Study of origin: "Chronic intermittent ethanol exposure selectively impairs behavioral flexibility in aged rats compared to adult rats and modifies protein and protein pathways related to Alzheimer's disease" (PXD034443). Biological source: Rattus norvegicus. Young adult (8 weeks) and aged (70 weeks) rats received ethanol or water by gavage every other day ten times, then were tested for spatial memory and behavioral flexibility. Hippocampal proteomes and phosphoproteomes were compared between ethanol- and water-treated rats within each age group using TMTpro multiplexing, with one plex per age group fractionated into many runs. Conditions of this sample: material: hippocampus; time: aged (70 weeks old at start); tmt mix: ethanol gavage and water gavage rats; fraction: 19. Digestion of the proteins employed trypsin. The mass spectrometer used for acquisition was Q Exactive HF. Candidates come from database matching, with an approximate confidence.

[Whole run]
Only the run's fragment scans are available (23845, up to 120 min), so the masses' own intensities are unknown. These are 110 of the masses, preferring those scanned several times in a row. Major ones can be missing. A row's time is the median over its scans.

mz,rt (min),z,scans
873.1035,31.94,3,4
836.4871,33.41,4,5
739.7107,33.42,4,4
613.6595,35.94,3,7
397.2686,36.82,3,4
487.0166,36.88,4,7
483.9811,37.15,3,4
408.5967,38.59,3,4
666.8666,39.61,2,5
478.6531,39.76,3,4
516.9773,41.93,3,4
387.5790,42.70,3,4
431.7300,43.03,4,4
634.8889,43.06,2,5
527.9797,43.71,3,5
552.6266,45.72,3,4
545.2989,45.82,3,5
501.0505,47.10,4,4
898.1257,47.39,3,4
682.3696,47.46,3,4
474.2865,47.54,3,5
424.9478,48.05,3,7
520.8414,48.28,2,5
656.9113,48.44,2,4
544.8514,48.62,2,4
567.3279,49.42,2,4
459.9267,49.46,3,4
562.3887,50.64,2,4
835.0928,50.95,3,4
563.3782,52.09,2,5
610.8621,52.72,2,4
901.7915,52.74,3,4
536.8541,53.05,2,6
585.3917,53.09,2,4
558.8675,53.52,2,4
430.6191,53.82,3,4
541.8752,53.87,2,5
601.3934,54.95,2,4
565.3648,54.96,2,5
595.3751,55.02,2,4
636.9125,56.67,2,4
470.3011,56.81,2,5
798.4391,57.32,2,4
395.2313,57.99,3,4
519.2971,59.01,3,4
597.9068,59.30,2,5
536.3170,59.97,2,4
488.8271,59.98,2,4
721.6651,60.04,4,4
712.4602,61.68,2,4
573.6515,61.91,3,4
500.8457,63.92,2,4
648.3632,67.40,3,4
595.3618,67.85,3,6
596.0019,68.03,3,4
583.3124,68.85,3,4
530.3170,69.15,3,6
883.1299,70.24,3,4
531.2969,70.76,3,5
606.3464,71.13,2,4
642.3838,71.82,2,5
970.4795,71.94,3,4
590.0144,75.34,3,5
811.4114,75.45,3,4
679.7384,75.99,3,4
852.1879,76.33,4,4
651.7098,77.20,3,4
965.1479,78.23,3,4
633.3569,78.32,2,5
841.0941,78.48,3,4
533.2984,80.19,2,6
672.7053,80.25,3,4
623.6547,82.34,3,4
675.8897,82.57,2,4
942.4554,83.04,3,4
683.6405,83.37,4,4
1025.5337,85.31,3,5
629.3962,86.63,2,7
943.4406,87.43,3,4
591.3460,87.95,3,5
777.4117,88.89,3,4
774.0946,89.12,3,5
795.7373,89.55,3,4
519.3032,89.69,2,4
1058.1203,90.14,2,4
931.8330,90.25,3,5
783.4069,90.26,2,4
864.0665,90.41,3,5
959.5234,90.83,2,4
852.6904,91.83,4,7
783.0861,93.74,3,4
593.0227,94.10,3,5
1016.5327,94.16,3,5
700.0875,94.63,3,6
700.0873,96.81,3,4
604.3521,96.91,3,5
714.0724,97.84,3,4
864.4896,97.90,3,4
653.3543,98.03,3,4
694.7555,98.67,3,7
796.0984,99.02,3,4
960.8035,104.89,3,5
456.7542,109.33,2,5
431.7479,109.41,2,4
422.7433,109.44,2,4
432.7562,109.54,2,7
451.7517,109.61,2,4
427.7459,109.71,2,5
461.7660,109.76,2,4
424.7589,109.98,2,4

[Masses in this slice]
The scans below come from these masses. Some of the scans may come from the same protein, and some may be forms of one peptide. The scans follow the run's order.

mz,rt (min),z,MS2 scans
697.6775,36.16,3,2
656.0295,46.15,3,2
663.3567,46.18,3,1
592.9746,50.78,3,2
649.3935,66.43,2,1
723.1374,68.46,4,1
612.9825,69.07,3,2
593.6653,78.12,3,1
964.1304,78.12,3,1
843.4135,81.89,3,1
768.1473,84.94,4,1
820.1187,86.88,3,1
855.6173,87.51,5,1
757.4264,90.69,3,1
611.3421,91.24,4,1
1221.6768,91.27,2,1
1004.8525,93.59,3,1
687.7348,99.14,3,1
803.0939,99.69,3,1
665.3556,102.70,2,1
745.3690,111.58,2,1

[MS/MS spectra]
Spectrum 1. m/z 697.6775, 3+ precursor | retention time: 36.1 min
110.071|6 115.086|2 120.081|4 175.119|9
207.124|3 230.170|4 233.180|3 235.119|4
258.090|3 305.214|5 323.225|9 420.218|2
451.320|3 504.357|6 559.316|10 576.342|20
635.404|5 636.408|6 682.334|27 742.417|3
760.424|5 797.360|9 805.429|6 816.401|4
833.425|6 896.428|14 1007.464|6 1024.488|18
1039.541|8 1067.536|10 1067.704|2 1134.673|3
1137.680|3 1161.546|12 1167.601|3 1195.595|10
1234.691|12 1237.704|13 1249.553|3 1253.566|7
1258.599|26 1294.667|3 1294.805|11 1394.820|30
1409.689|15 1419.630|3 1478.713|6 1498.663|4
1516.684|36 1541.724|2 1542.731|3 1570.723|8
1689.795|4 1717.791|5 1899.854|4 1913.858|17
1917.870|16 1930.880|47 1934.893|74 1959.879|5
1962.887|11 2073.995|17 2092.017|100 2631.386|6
Possible identities:
1) [+304.2071]-RDPC[+57.0215]PHQVDC[+57.0215]FLSR | 99%
From: Gap junction alpha-1 protein (Gja1, P08050)
Peak annotations:
y_1: 175.119
y_5: 682.334
y_6: 797.360
y_7: 896.428
y_8: 1024.488
y_9: 1161.546
y_10: 1258.599
b_2: 576.342
b_4: 833.425
b_6: 1067.536
b_7: 1195.595
b_8: 1294.667
b_9: 1409.689
y_8-NH3: 1007.464
y_12-NH3: 1498.663
b_2-NH3: 559.316
b_4-NH3: 816.401
a_4: 805.429
a_6: 1039.541
a_7: 1167.601
immonium H: 110.071
immonium F: 120.081
cleaved tag: 305.214

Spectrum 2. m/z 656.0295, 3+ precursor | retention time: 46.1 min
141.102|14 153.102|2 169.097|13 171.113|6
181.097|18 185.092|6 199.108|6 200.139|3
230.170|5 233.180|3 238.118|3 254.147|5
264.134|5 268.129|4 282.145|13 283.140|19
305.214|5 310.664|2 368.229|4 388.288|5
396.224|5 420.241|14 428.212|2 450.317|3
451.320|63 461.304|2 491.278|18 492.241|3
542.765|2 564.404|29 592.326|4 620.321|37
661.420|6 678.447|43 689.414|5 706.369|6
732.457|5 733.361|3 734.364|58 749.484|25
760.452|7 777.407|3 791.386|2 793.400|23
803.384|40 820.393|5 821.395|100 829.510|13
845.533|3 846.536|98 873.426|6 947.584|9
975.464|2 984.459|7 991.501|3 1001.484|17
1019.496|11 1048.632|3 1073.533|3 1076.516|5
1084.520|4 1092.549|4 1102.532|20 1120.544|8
Possible identities:
1) [+304.2071]-DAENSPTTPANLK[+304.2071] | 99%
From: Breast carcinoma-amplified sequence 1 homolog (Bcas1, Q3ZB98)
Peak annotations:
y_1: 451.320
y_2: 564.404
y_3: 678.447
y_4: 749.484
y_5: 846.536
y_6: 947.584
y_7: 1048.632
b_1: 420.241
b_2: 491.278
b_3: 620.321
b_4: 734.364
b_5: 821.395
b_7: 1019.496
b_8: 1120.544
y_3-NH3: 661.420
y_4-NH3: 732.457
y_5-NH3: 829.510
b_5-H2O: 803.384
b_7-H2O: 1001.484
b_8-H2O: 1102.532
a_3: 592.326
a_4: 706.369
a_5: 793.400
a_7: 991.501
a_8: 1092.549
internal PA-CO: 141.102
internal PA: 169.097
internal PT-CO: 171.113
internal PT-H2O: 181.097
internal SP: 185.092
internal PT: 199.108
internal PAN: 283.140
internal PANL: 396.224
cleaved tag: 305.214

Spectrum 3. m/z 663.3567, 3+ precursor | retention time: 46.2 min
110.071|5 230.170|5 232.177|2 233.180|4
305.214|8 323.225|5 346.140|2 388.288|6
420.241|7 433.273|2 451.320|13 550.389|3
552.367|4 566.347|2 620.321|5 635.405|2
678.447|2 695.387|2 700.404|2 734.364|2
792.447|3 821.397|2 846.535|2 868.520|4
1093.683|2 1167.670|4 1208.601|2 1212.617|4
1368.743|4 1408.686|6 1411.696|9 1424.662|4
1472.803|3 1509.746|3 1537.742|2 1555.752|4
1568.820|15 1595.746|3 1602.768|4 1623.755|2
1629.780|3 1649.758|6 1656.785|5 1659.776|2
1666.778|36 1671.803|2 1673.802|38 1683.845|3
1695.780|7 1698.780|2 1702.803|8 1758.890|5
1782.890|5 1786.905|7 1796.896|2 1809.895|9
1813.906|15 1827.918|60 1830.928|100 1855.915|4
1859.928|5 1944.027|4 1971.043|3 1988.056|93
Possible identities: no confident match

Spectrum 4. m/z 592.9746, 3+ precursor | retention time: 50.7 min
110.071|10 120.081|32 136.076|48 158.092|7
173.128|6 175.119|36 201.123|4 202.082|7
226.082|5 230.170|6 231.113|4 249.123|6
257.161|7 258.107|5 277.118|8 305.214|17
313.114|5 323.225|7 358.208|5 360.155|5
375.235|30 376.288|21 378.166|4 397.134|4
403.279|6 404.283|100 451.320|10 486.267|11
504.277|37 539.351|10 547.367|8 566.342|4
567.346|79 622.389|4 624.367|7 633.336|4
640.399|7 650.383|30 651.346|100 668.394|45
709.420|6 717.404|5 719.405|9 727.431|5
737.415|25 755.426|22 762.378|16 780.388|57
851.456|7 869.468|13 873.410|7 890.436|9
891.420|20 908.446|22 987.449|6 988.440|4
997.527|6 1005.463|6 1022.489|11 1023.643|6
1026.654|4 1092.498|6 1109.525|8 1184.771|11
Possible identities:
1) [+304.2071]-VYTSNQEFETVR | 99%
From: Ubiquitin carboxyl-terminal hydrolase 47 (Usp47, A0A8I6A571)
Peak annotations:
y_1: 175.119
y_3: 375.235
y_4: 504.277
y_5: 651.346
y_6: 780.388
y_7: 908.446
y_8: 1022.489
y_9: 1109.525
b_1: 404.283
b_2: 567.346
b_3: 668.394
b_4: 755.426
b_5: 869.468
b_6: 997.527
y_1-NH3: 158.092
y_2-NH3: 257.161
y_3-NH3: 358.208
y_4-H2O: 486.267
y_5-H2O: 633.336
y_6-H2O: 762.378
y_7-H2O: 890.436
y_7-NH3: 891.420
y_8-NH3: 1005.463
y_9-NH3: 1092.498
b_3-H2O: 650.383
b_4-H2O: 737.415
b_5-H2O: 851.456
a_1: 376.288
a_2: 539.351
a_3: 640.399
a_4: 727.431
internal TV-CO: 173.128
internal TV: 201.123
internal SN: 202.082
internal EF-CO: 249.123
internal QE: 258.107
internal EF: 277.118
internal FET-H2O: 360.155
internal FET: 378.166
immonium F: 120.081
immonium Y: 136.076
cleaved tag: 305.214

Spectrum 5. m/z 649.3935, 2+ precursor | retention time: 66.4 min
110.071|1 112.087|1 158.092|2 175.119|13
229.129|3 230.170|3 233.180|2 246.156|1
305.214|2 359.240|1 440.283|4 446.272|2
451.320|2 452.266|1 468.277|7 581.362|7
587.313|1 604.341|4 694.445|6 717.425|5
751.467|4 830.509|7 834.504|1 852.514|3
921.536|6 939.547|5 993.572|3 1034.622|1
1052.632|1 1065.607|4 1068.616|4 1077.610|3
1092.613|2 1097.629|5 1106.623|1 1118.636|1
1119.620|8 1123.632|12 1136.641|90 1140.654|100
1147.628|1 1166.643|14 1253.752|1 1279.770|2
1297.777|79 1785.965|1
Possible identities:
1) [+304.2071]-YLLGTSLAR | 99%
From: Argininosuccinate synthase (Ass1, P09034)
Peak annotations:
y_1: 175.119
y_2: 246.156
y_3: 359.240
y_4: 446.272
y_6: 604.341
y_7: 717.425
y_8: 830.509
b_1: 468.277
b_2: 581.362
b_3: 694.445
b_4: 751.467
b_5: 852.514
b_6: 939.547
b_7: 1052.632
y_1-NH3: 158.092
y_2-NH3: 229.129
y_6-NH3: 587.313
b_5-H2O: 834.504
b_6-H2O: 921.536
b_7-H2O: 1034.622
a_1: 440.283
precursor: 1297.777
immonium R-NH3: 112.087
cleaved tag: 305.214

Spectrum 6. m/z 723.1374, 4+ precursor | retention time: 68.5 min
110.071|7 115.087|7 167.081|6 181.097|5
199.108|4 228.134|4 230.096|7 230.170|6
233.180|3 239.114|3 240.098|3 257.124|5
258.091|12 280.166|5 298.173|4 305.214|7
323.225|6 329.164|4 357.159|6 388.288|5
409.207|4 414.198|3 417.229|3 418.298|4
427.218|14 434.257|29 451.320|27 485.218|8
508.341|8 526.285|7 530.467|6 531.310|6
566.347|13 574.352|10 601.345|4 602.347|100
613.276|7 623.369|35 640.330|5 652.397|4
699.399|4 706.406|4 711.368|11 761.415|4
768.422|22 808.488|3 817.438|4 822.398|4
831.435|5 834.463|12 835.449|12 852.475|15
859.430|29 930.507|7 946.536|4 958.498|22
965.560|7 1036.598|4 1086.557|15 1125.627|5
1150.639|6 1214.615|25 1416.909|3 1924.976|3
Possible identities:
1) [+304.2071]-EPAPC[+57.0215]VQQPTVEVNALQTGDK[+304.2071] | 99%
From: Breast carcinoma-amplified sequence 1 homolog (Bcas1, Q3ZB98)
Peak annotations:
y_1: 451.320
y_2: 566.347
y_3: 623.369
y_5: 852.475
y_6: 965.560
y_7: 1036.598
y_8: 1150.639
b_1: 434.257
b_2: 531.310
b_3: 602.347
b_4: 699.399
b_5: 859.430
b_6: 958.498
b_7: 1086.557
b_8: 1214.615
b_15: 1924.976
y_4-H2O: 706.406
y_5-H2O: 834.463
y_5-NH3: 835.449
a_3: 574.352
a_5: 831.435
a_6: 930.507
internal PT-H2O: 181.097
internal PT: 199.108
internal VQ: 228.134
internal PC[+57.0215]-CO: 230.096
internal QQ: 257.124
internal PC[+57.0215]: 258.091
internal PC[+57.0215]V: 357.159
internal EVNA: 414.198
internal PTVE: 427.218
internal PC[+57.0215]VQ: 485.218
internal PTVEV: 526.285
internal PC[+57.0215]VQQ: 613.276
internal PTVEVN: 640.330
cleaved tag: 305.214

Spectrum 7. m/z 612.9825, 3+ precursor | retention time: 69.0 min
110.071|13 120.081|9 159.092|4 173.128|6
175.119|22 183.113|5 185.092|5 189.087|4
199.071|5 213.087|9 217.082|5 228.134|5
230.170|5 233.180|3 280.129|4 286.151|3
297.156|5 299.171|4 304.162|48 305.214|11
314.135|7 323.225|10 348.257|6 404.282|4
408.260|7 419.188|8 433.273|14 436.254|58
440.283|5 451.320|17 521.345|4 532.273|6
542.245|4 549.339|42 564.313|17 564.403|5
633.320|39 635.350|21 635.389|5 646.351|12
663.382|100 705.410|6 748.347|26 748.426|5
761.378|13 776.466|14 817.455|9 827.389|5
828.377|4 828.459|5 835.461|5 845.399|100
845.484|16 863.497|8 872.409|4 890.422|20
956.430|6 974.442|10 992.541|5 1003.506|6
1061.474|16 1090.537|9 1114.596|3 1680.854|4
Possible identities:
1) [+304.2071]-MINLSEPDTIDER | 99%
From: Plastin 1 (Pls1, A0A0G2QC04)
Peak annotations:
y_1: 175.119
y_2: 304.162
y_3: 419.188
y_4: 532.273
y_5: 633.320
y_6: 748.347
y_7: 845.399
y_8: 974.442
y_9: 1061.474
b_1: 436.254
b_2: 549.339
b_3: 663.382
b_4: 776.466
b_5: 863.497
b_6: 992.541
y_2-H2O: 286.151
y_7-H2O: 827.389
y_7-NH3: 828.377
y_8-H2O: 956.430
b_3-NH3: 646.351
b_5-H2O: 845.484
a_1: 408.260
a_2: 521.345
a_3: 635.389
internal PD-CO: 185.092
internal SE-CO: 189.087
internal SE-H2O: 199.071
internal PD: 213.087
internal SE: 217.082
internal IN: 228.134
internal SEP: 314.135
internal PDTID: 542.245
cleaved tag: 305.214

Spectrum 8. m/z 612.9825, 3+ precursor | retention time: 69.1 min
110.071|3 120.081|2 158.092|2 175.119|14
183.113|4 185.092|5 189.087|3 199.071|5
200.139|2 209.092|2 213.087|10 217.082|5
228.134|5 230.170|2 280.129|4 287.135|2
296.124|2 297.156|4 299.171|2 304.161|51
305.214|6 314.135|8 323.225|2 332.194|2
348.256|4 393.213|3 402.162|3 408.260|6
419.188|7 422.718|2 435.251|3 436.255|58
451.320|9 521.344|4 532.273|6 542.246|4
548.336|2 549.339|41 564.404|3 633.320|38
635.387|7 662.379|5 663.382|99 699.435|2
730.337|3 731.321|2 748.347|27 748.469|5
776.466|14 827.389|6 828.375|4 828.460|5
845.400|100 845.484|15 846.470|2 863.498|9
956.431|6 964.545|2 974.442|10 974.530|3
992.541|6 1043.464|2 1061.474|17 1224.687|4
The same precursor as scan 7 and at about the same time. Shared peaks include scan 7's y_2, y_3, y_4, y_5, y_6, y_7, y_8 and y_9.
Possible identities:
1) [+304.2071]-MINLSEPDTIDER | 99%
From: Plastin 1 (Pls1, A0A0G2QC04)
Peak annotations:
y_1: 175.119
y_2: 304.161
y_3: 419.188
y_4: 532.273
y_5: 633.320
y_6: 748.347
y_7: 845.400
y_8: 974.442
y_9: 1061.474
b_1: 436.255
b_2: 549.339
b_3: 663.382
b_4: 776.466
b_5: 863.498
b_6: 992.541
y_1-NH3: 158.092
y_2-NH3: 287.135
y_3-NH3: 402.162
y_6-H2O: 730.337
y_6-NH3: 731.321
y_7-H2O: 827.389
y_7-NH3: 828.375
y_8-H2O: 956.431
y_9-H2O: 1043.464
b_5-H2O: 845.484
b_5-NH3: 846.470
b_6-H2O: 974.530
a_1: 408.260
a_2: 521.344
a_3: 635.387
a_4: 748.469
a_6: 964.545
internal PD-CO: 185.092
internal SE-CO: 189.087
internal SE-H2O: 199.071
internal IN-CO: 200.139
internal PD: 213.087
internal SE: 217.082
internal IN: 228.134
internal SEP-H2O: 296.124
internal SEP: 314.135
internal PDTID: 542.246
cleaved tag: 305.214

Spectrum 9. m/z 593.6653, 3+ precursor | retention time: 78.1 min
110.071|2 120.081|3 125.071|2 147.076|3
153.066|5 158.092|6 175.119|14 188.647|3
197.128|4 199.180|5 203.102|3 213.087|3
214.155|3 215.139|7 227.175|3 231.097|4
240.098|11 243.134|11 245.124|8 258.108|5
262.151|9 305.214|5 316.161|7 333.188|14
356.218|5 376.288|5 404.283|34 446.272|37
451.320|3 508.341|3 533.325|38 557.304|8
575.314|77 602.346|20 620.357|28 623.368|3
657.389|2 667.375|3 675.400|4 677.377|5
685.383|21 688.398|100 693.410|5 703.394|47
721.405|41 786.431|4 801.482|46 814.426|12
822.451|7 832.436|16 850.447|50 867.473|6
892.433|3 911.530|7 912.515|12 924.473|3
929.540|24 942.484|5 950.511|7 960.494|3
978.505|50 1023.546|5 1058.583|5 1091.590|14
Possible identities:
1) [+304.2071]-VESTEQLIEIASR | 99%
From: Laminin subunit gamma-1 (Lamc1, F1MAA7)
Peak annotations:
y_1: 175.119
y_2: 262.151
y_3: 333.188
y_4: 446.272
y_5: 575.314
y_6: 688.398
y_7: 801.482
y_8: 929.540
y_9: 1058.583
b_1: 404.283
b_2: 533.325
b_3: 620.357
b_4: 721.405
b_5: 850.447
b_6: 978.505
b_7: 1091.590
y_1-NH3: 158.092
y_2-NH3: 245.124
y_3-NH3: 316.161
y_5-H2O: 557.304
y_8-H2O: 911.530
y_8-NH3: 912.515
b_3-H2O: 602.346
b_4-H2O: 703.394
b_5-H2O: 832.436
b_6-H2O: 960.494
a_1: 376.288
a_4: 693.410
a_5: 822.451
a_6: 950.511
internal LI-CO: 199.180
internal TE-CO: 203.102
internal TE-H2O: 213.087
internal IE-CO: 215.139
internal LI: 227.175
internal TE: 231.097
internal EQ-H2O: 240.098
internal IE: 243.134
internal EQ: 258.108
internal LIE: 356.218
cleaved tag: 305.214

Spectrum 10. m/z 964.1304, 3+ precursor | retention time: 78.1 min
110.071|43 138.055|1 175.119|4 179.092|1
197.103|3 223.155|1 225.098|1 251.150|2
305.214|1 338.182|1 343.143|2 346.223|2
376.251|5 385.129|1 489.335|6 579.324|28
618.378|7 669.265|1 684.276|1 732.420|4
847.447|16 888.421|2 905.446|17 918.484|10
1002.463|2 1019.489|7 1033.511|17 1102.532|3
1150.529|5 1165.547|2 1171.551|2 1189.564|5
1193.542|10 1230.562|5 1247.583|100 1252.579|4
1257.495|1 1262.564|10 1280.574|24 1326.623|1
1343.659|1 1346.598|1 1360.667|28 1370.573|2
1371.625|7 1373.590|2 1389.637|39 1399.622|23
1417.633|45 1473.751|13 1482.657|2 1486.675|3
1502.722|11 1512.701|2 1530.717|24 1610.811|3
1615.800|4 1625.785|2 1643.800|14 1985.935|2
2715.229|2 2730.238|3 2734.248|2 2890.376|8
Possible identities:
1) [+304.2071]-ALENDADC[+57.0215]SHLLPMNPNDGSLFR | 99%
From: Plastin 1 (Pls1, A0A0G2QC04)
Peak annotations:
y_1: 175.119
y_5: 579.324
y_8: 905.446
y_9: 1019.489
y_10: 1150.529
y_11: 1247.583
y_12: 1360.667
y_13: 1473.751
y_14: 1610.811
b_1: 376.251
b_2: 489.335
b_3: 618.378
b_4: 732.420
b_5: 847.447
b_6: 918.484
b_7: 1033.511
b_8: 1193.542
b_9: 1280.574
b_10: 1417.633
b_11: 1530.717
b_12: 1643.800
b_15: 1985.935
y_8-NH3: 888.421
y_9-NH3: 1002.463
y_11-NH3: 1230.562
b_9-H2O: 1262.564
b_10-H2O: 1399.622
b_11-H2O: 1512.701
b_12-H2O: 1625.785
a_8: 1165.547
a_9: 1252.579
a_10: 1389.637
a_11: 1502.722
a_12: 1615.800
precursor: 2890.376
internal SH-CO: 197.103
internal HL-CO: 223.155
internal SH: 225.098
internal HL: 251.150
internal SHL: 338.182
internal PMN: 343.143
internal C[+57.0215]SH: 385.129
internal PMNPND: 669.265
immonium H: 110.071
cleaved tag: 305.214

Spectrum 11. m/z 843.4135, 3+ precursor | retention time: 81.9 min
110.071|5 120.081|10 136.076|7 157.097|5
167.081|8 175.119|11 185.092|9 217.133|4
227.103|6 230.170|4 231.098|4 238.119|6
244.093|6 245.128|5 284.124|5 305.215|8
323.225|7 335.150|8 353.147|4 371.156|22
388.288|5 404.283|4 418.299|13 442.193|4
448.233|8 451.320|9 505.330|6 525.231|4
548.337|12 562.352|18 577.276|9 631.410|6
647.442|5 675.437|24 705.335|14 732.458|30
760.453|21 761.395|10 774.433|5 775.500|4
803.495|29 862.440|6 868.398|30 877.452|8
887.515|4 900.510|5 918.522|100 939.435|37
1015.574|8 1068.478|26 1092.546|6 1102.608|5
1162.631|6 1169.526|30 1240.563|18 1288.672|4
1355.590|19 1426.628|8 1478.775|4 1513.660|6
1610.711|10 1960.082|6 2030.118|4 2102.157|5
Possible identities:
1) [+304.2071]-LSGLGADPSADATEAYQELC[+57.0215]R | 99%
From: Receptor-type tyrosine-protein phosphatase N2 (Ptprn2, Q63475)
Peak annotations:
y_1: 175.119
y_2: 335.150
y_3: 448.233
y_4: 577.276
y_5: 705.335
y_6: 868.398
y_7: 939.435
y_8: 1068.478
y_9: 1169.526
y_10: 1240.563
y_11: 1355.590
y_12: 1426.628
y_13: 1513.660
y_14: 1610.711
b_1: 418.299
b_2: 505.330
b_3: 562.352
b_4: 675.437
b_5: 732.458
b_6: 803.495
b_7: 918.522
b_8: 1015.574
b_9: 1102.608
b_11: 1288.672
b_7-H2O: 900.510
a_4: 647.442
a_6: 775.500
internal PS-CO: 157.097
internal PS-H2O: 167.081
internal PS: 185.092
internal TE: 231.098
internal GAD: 244.093
internal ADP: 284.124
internal ADPS: 371.156
internal PSADA: 442.193
immonium Y: 136.076
cleaved tag: 305.215

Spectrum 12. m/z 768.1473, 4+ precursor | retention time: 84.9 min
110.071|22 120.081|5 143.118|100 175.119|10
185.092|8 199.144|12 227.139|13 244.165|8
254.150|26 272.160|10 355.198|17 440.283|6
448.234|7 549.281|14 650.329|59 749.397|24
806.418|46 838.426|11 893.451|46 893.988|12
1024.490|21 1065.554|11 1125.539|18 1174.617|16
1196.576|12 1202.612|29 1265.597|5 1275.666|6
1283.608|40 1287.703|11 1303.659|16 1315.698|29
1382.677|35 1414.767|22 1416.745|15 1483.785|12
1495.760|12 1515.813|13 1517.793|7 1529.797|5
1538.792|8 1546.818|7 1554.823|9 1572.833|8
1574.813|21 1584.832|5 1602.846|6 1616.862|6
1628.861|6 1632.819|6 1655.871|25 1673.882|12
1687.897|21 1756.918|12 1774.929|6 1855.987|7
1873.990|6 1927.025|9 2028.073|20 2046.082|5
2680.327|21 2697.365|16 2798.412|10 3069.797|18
Possible identities:
1) [+304.2071]-LTTPTYGDLNH[+57.0215]LVSATMSGVTTC[+57.0215]LR | 55%
2) [+304.2071]-LTTPTYGD[+57.0215]LNHLVSATMSGVTTC[+57.0215]LR | 15%
3) anything else | 30%
From: Tubulin beta-5 chain (Tubb5, P69897) (or a close relative), if the peptide is right
Peak annotations (best match):
y_1: 175.119
y_3: 448.234
y_4: 549.281
y_5: 650.329
y_6: 749.397
y_7: 806.418
y_8: 893.451
y_9: 1024.490
y_10: 1125.539
y_11: 1196.576
y_12: 1283.608
y_13: 1382.677
y_14: 1495.760
b_11: 1574.813
b_12: 1687.897
b_13^2+: 893.988
b_14: 1873.990
b_16: 2046.082
y_12-H2O: 1265.597
b_14-H2O: 1855.987
b_15-H2O: 1927.025
b_16-H2O: 2028.073
a_11: 1546.818
immonium H: 110.071

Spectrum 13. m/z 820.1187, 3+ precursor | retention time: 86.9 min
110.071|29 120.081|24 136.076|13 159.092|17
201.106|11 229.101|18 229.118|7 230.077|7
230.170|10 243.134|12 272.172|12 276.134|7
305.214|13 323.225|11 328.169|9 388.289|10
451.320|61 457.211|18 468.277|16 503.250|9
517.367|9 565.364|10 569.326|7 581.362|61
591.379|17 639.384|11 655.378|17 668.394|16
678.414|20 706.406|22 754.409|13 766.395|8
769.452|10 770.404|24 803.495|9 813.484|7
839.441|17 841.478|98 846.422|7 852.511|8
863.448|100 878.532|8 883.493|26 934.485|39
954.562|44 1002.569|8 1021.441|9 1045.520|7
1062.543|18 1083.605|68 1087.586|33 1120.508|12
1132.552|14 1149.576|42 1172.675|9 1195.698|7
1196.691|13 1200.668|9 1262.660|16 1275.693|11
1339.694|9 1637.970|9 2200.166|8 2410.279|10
Possible identities:
1) [+304.2071]-YLPYLELLSQAPTANAHPR | 99%
From: Receptor-type tyrosine-protein phosphatase N2 (Ptprn2, Q63475)
Peak annotations:
y_2: 272.172
y_7: 766.395
y_8: 863.448
y_9: 934.485
y_10: 1062.543
y_11: 1149.576
y_12: 1262.660
b_1: 468.277
b_2: 581.362
b_3: 678.414
b_4: 841.478
b_5: 954.562
b_6: 1083.605
b_7: 1196.691
y_8-NH3: 846.422
y_10-NH3: 1045.520
y_11-NH3: 1132.552
a_4: 813.484
internal LE: 243.134
internal PYLE: 503.250
immonium H: 110.071
immonium Y: 136.076
cleaved tag: 305.214

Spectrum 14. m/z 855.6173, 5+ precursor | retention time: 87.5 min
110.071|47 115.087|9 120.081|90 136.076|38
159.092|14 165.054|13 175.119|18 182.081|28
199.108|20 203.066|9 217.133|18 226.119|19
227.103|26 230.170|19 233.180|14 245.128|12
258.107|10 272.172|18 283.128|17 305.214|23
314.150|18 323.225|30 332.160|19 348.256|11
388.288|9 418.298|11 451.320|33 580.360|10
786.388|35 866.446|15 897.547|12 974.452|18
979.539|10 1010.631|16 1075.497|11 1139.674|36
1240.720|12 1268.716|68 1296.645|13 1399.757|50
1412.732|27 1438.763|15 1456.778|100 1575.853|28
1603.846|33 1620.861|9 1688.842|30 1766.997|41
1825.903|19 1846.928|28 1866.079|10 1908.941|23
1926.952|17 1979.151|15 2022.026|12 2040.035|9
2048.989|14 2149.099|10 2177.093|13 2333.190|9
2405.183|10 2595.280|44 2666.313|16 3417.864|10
Possible identities:
1) [+304.2071]-ERPEISPPSDFEHTIHVGFDAVTGEFTGMPEQWAR | 90%
From: Serine/threonine-protein kinase PAK 2 (Pak2, Q64303)
Peak annotations:
y_1: 175.119
y_6: 786.388
y_8: 974.452
y_9: 1075.497
b_10: 1412.732
b_12: 1688.842
b_13: 1825.903
b_14: 1926.952
b_15: 2040.035
b_16: 2177.093
b_18: 2333.190
b_20: 2595.280
b_21: 2666.313
b_14-H2O: 1908.941
b_15-H2O: 2022.026
a_16: 2149.099
immonium H: 110.071
immonium F: 120.081
immonium W: 159.092
cleaved tag: 305.214

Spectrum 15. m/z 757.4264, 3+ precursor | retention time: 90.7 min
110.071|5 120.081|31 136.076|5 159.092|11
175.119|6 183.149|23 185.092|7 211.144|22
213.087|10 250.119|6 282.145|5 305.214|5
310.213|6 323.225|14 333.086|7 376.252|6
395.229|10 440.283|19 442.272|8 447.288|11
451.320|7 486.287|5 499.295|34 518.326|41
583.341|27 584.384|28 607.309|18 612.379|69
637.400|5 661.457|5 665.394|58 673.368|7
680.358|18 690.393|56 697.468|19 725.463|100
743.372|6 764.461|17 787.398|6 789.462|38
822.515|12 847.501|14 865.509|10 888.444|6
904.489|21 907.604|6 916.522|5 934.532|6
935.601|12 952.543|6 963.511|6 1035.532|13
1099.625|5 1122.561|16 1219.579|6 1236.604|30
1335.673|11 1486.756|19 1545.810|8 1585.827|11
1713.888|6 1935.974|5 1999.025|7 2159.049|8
Possible identities:
1) [+304.2071]-HGLIPLVNSMDVPGIFTR | 99%
From: Glutamyl-tRNA(Gln) amidotransferase subunit A, mitochondrial (Qrsl1, Q5FWT5)
Peak annotations:
y_1: 175.119
y_6: 690.393
y_7: 789.462
y_8: 904.489
y_9: 1035.532
y_10: 1122.561
y_11: 1236.604
y_12: 1335.673
y_14: 1545.810
b_1: 442.272
b_2: 499.295
b_3: 612.379
b_4: 725.463
b_5: 822.515
b_6: 935.601
y_6-NH3: 673.368
y_11-NH3: 1219.579
a_3: 584.384
a_4: 697.468
a_6: 907.604
internal IP-CO: 183.149
internal IP: 211.144
internal PLV: 310.213
immonium H: 110.071
immonium F: 120.081
cleaved tag: 305.214

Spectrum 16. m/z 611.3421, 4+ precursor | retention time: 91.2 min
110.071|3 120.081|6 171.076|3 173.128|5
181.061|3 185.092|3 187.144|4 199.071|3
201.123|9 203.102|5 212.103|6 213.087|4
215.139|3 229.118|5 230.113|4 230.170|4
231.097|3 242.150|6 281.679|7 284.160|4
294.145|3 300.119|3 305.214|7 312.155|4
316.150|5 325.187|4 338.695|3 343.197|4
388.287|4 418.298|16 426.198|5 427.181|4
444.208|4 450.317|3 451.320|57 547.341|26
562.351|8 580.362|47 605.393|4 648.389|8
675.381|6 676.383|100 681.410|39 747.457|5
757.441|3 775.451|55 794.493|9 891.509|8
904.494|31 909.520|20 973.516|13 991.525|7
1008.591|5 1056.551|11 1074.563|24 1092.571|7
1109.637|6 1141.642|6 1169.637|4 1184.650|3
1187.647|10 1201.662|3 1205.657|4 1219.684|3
Possible identities:
1) [+304.2071]-LEEVESTLQTVDLTEK[+304.2071] | 99%
From: Breast carcinoma-amplified sequence 1 homolog (Bcas1, Q3ZB98)
Peak annotations:
y_1: 451.320
y_2: 580.362
y_3: 681.410
y_4: 794.493
y_5: 909.520
y_6: 1008.591
y_7: 1109.637
b_1: 418.298
b_2: 547.341
b_3: 676.383
b_4: 775.451
b_5: 904.494
b_6: 991.525
b_7: 1092.571
b_8: 1205.657
y_2-H2O: 562.351
y_2-H2O^2+: 281.679
y_5-H2O: 891.509
y_8-H2O: 1219.684
b_4-H2O: 757.441
b_6-H2O: 973.516
b_7-H2O: 1074.563
b_8-H2O: 1187.647
a_3: 648.389
a_4: 747.457
internal TV-CO: 173.128
internal TL-CO: 187.144
internal TV: 201.123
internal TE-CO: 203.102
internal QT-H2O: 212.103
internal TE-H2O: 213.087
internal TL: 215.139
internal EV: 229.118
internal QT: 230.113
internal TE: 231.097
internal LQ: 242.150
internal VES: 316.150
internal TLQ-H2O: 325.187
internal TLQ: 343.197
internal QTVD: 444.208
cleaved tag: 305.214

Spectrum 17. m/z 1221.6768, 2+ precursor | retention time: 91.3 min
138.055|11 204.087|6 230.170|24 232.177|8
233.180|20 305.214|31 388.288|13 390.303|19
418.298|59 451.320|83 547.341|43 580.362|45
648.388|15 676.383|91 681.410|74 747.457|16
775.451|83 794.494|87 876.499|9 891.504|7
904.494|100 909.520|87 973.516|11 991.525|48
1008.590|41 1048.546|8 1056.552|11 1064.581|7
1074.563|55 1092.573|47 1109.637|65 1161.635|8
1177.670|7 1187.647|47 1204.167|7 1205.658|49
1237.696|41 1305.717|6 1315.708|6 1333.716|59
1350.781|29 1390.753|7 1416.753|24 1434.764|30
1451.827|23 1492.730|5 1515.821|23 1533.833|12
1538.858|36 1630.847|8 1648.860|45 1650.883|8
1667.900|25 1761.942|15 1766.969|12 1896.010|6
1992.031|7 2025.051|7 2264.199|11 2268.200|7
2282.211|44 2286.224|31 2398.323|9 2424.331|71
Same neutral mass as scan 16, in a different charge state and at about the same time. The peaks in common include scan 16's b_8, y_1, y_2, y_3, y_4, y_5, y_6 and y_7.
Possible identities:
1) [+304.2071]-LEEVESTLQTVDLTEK[+304.2071] | 99%
From: Breast carcinoma-amplified sequence 1 homolog (Bcas1, Q3ZB98)
Peak annotations:
y_1: 451.320
y_2: 580.362
y_3: 681.410
y_4: 794.494
y_5: 909.520
y_6: 1008.590
y_7: 1109.637
y_8: 1237.696
y_9: 1350.781
y_10: 1451.827
y_11: 1538.858
y_12: 1667.900
y_13: 1766.969
y_14: 1896.010
y_15: 2025.051
b_1: 418.298
b_2: 547.341
b_3: 676.383
b_4: 775.451
b_5: 904.494
b_6: 991.525
b_7: 1092.573
b_8: 1205.658
b_9: 1333.716
b_10: 1434.764
b_11: 1533.833
b_12: 1648.860
b_13: 1761.942
b_15: 1992.031
y_5-H2O: 891.504
y_12-NH3: 1650.883
b_6-H2O: 973.516
b_7-H2O: 1074.563
b_8-H2O: 1187.647
b_9-H2O: 1315.708
b_10-H2O: 1416.753
b_11-H2O: 1515.821
b_12-H2O: 1630.847
a_1: 390.303
a_3: 648.388
a_4: 747.457
a_5: 876.499
a_7: 1064.581
a_8: 1177.670
a_9: 1305.717
cleaved tag: 305.214

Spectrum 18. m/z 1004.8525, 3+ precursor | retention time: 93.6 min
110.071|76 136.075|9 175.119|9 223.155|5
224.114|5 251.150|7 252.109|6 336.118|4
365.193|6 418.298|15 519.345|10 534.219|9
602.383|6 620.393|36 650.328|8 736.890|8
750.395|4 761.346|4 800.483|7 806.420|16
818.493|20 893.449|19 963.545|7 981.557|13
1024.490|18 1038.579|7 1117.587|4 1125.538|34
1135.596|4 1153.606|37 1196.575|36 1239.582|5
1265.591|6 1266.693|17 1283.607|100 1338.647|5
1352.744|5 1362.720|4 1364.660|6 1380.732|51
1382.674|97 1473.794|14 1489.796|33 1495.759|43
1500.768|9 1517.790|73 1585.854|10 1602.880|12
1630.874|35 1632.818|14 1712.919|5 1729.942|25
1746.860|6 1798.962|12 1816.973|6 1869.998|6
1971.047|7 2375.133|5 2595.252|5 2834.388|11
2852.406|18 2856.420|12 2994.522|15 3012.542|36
Possible identities:
1) [+304.2071]-LTTPTYGDLNHLVSATMSGVTTC[+57.0215]LR | 99%
From: Tubulin beta-5 chain (Tubb5, P69897) (or a close relative)
Peak annotations:
y_1: 175.119
y_5: 650.328
y_7: 806.420
y_8: 893.449
y_9: 1024.490
y_10: 1125.538
y_11: 1196.575
y_12: 1283.607
y_13: 1382.674
y_14: 1495.759
y_15: 1632.818
y_16: 1746.860
y_24: 2595.252
b_1: 418.298
b_2: 519.345
b_3: 620.393
b_5: 818.493
b_6: 981.557
b_7: 1038.579
b_8: 1153.606
b_9: 1266.693
b_10: 1380.732
b_11: 1517.790
b_12: 1630.874
b_13: 1729.942
b_14: 1816.973
y_12-H2O: 1265.591
y_13-H2O: 1364.660
y_22-H2O: 2375.133
b_3-H2O: 602.383
b_5-H2O: 800.483
b_6-H2O: 963.545
b_8-H2O: 1135.596
b_10-H2O: 1362.720
b_11-NH3: 1500.768
b_11-H2O^2+: 750.395
b_13-NH3: 1712.919
b_14-H2O: 1798.962
b_15-H2O: 1869.998
b_16-H2O: 1971.047
a_10: 1352.744
a_11: 1489.796
a_12: 1602.880
precursor: 3012.542
internal HL-CO: 223.155
internal NH-CO: 224.114
internal HL: 251.150
internal NH: 252.109
internal YGD: 336.118
internal LNH: 365.193
internal PTYGD: 534.219
immonium H: 110.071
immonium Y: 136.075

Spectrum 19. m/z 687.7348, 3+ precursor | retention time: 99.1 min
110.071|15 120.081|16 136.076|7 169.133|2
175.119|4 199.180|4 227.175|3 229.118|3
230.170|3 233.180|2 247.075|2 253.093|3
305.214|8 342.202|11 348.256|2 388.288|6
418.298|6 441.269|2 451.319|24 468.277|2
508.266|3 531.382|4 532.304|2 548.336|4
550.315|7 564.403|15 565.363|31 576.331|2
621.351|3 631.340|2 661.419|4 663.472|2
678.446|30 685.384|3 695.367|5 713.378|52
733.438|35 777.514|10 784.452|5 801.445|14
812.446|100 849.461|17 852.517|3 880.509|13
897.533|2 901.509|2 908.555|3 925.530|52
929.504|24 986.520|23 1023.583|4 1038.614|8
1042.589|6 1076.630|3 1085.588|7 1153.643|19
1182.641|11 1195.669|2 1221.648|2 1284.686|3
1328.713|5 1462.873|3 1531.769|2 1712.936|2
Possible identities:
1) [+304.2071]-SGTYVLIDMVLNK[+304.2071] | 99%
From: Receptor-type tyrosine-protein phosphatase N2 (Ptprn2, Q63475)
Peak annotations:
y_1: 451.319
y_2: 565.363
y_3: 678.446
y_4: 777.514
y_5: 908.555
y_6: 1023.583
b_3: 550.315
b_4: 713.378
b_5: 812.446
b_6: 925.530
b_7: 1038.614
b_8: 1153.643
b_9: 1284.686
y_2-NH3: 548.336
y_3-NH3: 661.419
b_3-H2O: 532.304
b_4-H2O: 695.367
a_4: 685.384
a_5: 784.452
a_6: 897.533
internal LI-CO: 199.180
internal LI: 227.175
internal ID: 229.118
internal DM: 247.075
internal LID: 342.202
internal VLID: 441.269
immonium Y: 136.076
cleaved tag: 305.214
Likely also present: [+304.2071]-LLSDFPVHDLIFWR/3 at m/z 688.05, with y_1 175.119, y_3 508.266, b_2 531.382, y_4 621.351, b_4 733.438, y_6 849.461, b_5 880.509, y_7 986.520, b_7 1076.630, y_8 1085.588, y_9 1182.641, b_9 1328.713, y_12 1531.769

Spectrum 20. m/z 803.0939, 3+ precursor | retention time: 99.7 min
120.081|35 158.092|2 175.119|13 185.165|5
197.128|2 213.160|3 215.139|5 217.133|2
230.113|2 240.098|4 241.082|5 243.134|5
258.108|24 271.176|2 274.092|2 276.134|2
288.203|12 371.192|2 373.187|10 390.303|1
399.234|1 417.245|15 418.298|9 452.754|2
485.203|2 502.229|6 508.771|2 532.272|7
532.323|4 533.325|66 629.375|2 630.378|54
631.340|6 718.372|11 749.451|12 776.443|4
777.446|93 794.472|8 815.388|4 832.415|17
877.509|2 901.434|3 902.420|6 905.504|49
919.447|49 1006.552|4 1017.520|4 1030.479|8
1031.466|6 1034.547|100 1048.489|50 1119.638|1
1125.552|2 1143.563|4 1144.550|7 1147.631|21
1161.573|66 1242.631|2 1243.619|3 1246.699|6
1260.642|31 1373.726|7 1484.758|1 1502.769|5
Possible identities:
1) [+304.2071]-LDPFQELVLESNSVDELR | 99%
From: Ubiquitin carboxyl-terminal hydrolase 47 (Usp47, A0A8I6A571)
Peak annotations:
y_1: 175.119
y_2: 288.203
y_3: 417.245
y_4: 532.272
y_5: 631.340
y_6: 718.372
y_7: 832.415
y_8: 919.447
y_9: 1048.489
y_10: 1161.573
y_11: 1260.642
y_12: 1373.726
y_13: 1502.769
b_1: 418.298
b_2: 533.325
b_3: 630.378
b_4: 777.446
b_5: 905.504
b_6: 1034.547
b_7: 1147.631
b_8: 1246.699
y_1-NH3: 158.092
y_2-NH3: 271.176
y_3-H2O: 399.234
y_7-NH3: 815.388
y_8-H2O: 901.434
y_8-NH3: 902.420
y_9-H2O: 1030.479
y_9-NH3: 1031.466
y_10-H2O: 1143.563
y_10-NH3: 1144.550
y_11-H2O: 1242.631
y_11-NH3: 1243.619
y_13-H2O: 1484.758
b_6-NH3: 1017.520
a_1: 390.303
a_4: 749.451
a_5: 877.509
a_6: 1006.552
a_7: 1119.638
internal LV-CO: 185.165
internal LV: 213.160
internal EL-CO: 215.139
internal QE-CO: 230.113
internal QE-H2O: 240.098
internal EL: 243.134
internal QE: 258.108
internal FQ: 276.134
internal QEL: 371.192
internal PFQ: 373.187
internal PFQE: 502.229
immonium F: 120.081

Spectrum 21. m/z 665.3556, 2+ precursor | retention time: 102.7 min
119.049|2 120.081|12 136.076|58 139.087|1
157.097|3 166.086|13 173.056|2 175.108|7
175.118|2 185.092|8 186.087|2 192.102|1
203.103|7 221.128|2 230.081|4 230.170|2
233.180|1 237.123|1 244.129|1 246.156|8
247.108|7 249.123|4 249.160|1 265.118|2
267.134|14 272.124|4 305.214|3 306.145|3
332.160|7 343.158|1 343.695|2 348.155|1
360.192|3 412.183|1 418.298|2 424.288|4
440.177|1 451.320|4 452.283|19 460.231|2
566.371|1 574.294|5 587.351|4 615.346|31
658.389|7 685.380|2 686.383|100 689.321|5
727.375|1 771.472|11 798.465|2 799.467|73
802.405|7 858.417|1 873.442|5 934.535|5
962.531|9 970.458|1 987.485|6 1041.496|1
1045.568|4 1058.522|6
Possible identities:
1) [+304.2071]-FYALYTTF | 99%
From: LETM1 domain containing 1 (Letmd1, B0K026)
Peak annotations:
y_1: 166.086
y_2: 267.134
b_1: 452.283
b_2: 615.346
b_3: 686.383
b_4: 799.467
b_5: 962.531
y_2-H2O: 249.123
b_6-H2O: 1045.568
a_1: 424.288
a_2: 587.351
a_3: 658.389
a_4: 771.472
a_5: 934.535
internal TT-CO: 175.108
internal TT-H2O: 185.092
internal TT: 203.103
internal YT-CO: 237.123
internal YT-H2O: 247.108
internal YT: 265.118
immonium F: 120.081
immonium Y: 136.076
cleaved tag: 305.214

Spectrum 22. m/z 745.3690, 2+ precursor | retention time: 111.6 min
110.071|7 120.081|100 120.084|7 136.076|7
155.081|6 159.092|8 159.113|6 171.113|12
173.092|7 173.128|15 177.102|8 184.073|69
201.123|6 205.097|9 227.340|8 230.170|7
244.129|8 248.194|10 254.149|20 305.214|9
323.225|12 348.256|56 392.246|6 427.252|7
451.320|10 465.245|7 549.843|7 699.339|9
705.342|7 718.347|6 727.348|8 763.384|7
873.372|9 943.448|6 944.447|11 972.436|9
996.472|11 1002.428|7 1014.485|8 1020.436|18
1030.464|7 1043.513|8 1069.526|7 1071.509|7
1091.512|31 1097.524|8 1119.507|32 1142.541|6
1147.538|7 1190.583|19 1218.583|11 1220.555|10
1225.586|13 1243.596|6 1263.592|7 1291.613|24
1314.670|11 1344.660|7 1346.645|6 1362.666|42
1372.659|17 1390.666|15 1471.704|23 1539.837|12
Possible identities: no reliable match

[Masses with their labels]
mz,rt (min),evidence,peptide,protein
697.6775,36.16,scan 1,[+304.2071]-RDPC[+57.0215]PHQVDC[+57.0215]FLSR,Gja1
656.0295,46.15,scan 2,[+304.2071]-DAENSPTTPANLK[+304.2071],Bcas1
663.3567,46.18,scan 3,unknown,-
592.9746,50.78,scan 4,[+304.2071]-VYTSNQEFETVR,Usp47
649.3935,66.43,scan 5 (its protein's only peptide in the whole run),[+304.2071]-YLLGTSLAR,Ass1 (rests on one peptide)
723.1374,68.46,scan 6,[+304.2071]-EPAPC[+57.0215]VQQPTVEVNALQTGDK[+304.2071],Bcas1
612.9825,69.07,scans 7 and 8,[+304.2071]-MINLSEPDTIDER,Pls1
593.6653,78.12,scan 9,[+304.2071]-VESTEQLIEIASR,Lamc1
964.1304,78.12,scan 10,[+304.2071]-ALENDADC[+57.0215]SHLLPMNPNDGSLFR,Pls1
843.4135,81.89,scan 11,[+304.2071]-LSGLGADPSADATEAYQELC[+57.0215]R,Ptprn2
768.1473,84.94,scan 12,[+304.2071]-LTTPTYGDLNH[+57.0215]LVSATMSGVTTC[+57.0215]LR (uncertain),"Tubb5 (or a close relative), if the peptide is right"
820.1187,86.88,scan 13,[+304.2071]-YLPYLELLSQAPTANAHPR,Ptprn2
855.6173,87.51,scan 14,[+304.2071]-ERPEISPPSDFEHTIHVGFDAVTGEFTGMPEQWAR,Pak2
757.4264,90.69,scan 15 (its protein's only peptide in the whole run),[+304.2071]-HGLIPLVNSMDVPGIFTR,Qrsl1 (rests on one peptide)
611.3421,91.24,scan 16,[+304.2071]-LEEVESTLQTVDLTEK[+304.2071],Bcas1
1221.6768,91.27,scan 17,[+304.2071]-LEEVESTLQTVDLTEK[+304.2071],Bcas1
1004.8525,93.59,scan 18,[+304.2071]-LTTPTYGDLNHLVSATMSGVTTC[+57.0215]LR,Tubb5 (or a close relative)
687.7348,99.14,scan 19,[+304.2071]-SGTYVLIDMVLNK[+304.2071],Ptprn2
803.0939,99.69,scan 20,[+304.2071]-LDPFQELVLESNSVDELR,Usp47
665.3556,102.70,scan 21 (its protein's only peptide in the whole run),[+304.2071]-FYALYTTF,Letmd1 (rests on one peptide)
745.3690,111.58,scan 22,unknown,-

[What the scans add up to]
- Scans 2, 6, 16 and 17: 3 peptides of Breast carcinoma-amplified sequence 1 homolog (Bcas1, Q3ZB98). These scans cover residues 310-322, 406-421 and 526-546 of its 589 residues.
- Scans 4 and 20: 2 peptides of Ubiquitin carboxyl-terminal hydrolase 47 (Usp47, A0A8I6A571). These scans cover residues 1105-1116 and 1259-1276 of its 1395 residues.
- Scans 7, 8 and 10: 2 peptides of Plastin 1 (Pls1, A0A0G2QC04). These scans cover residues 135-157 and 168-180 of its 637 residues.
- Scans 11, 13 and 19: 3 peptides of Receptor-type tyrosine-protein phosphatase N2 (Ptprn2, Q63475). These scans cover residues 153-171, 640-660 and 941-953 of its 1004 residues.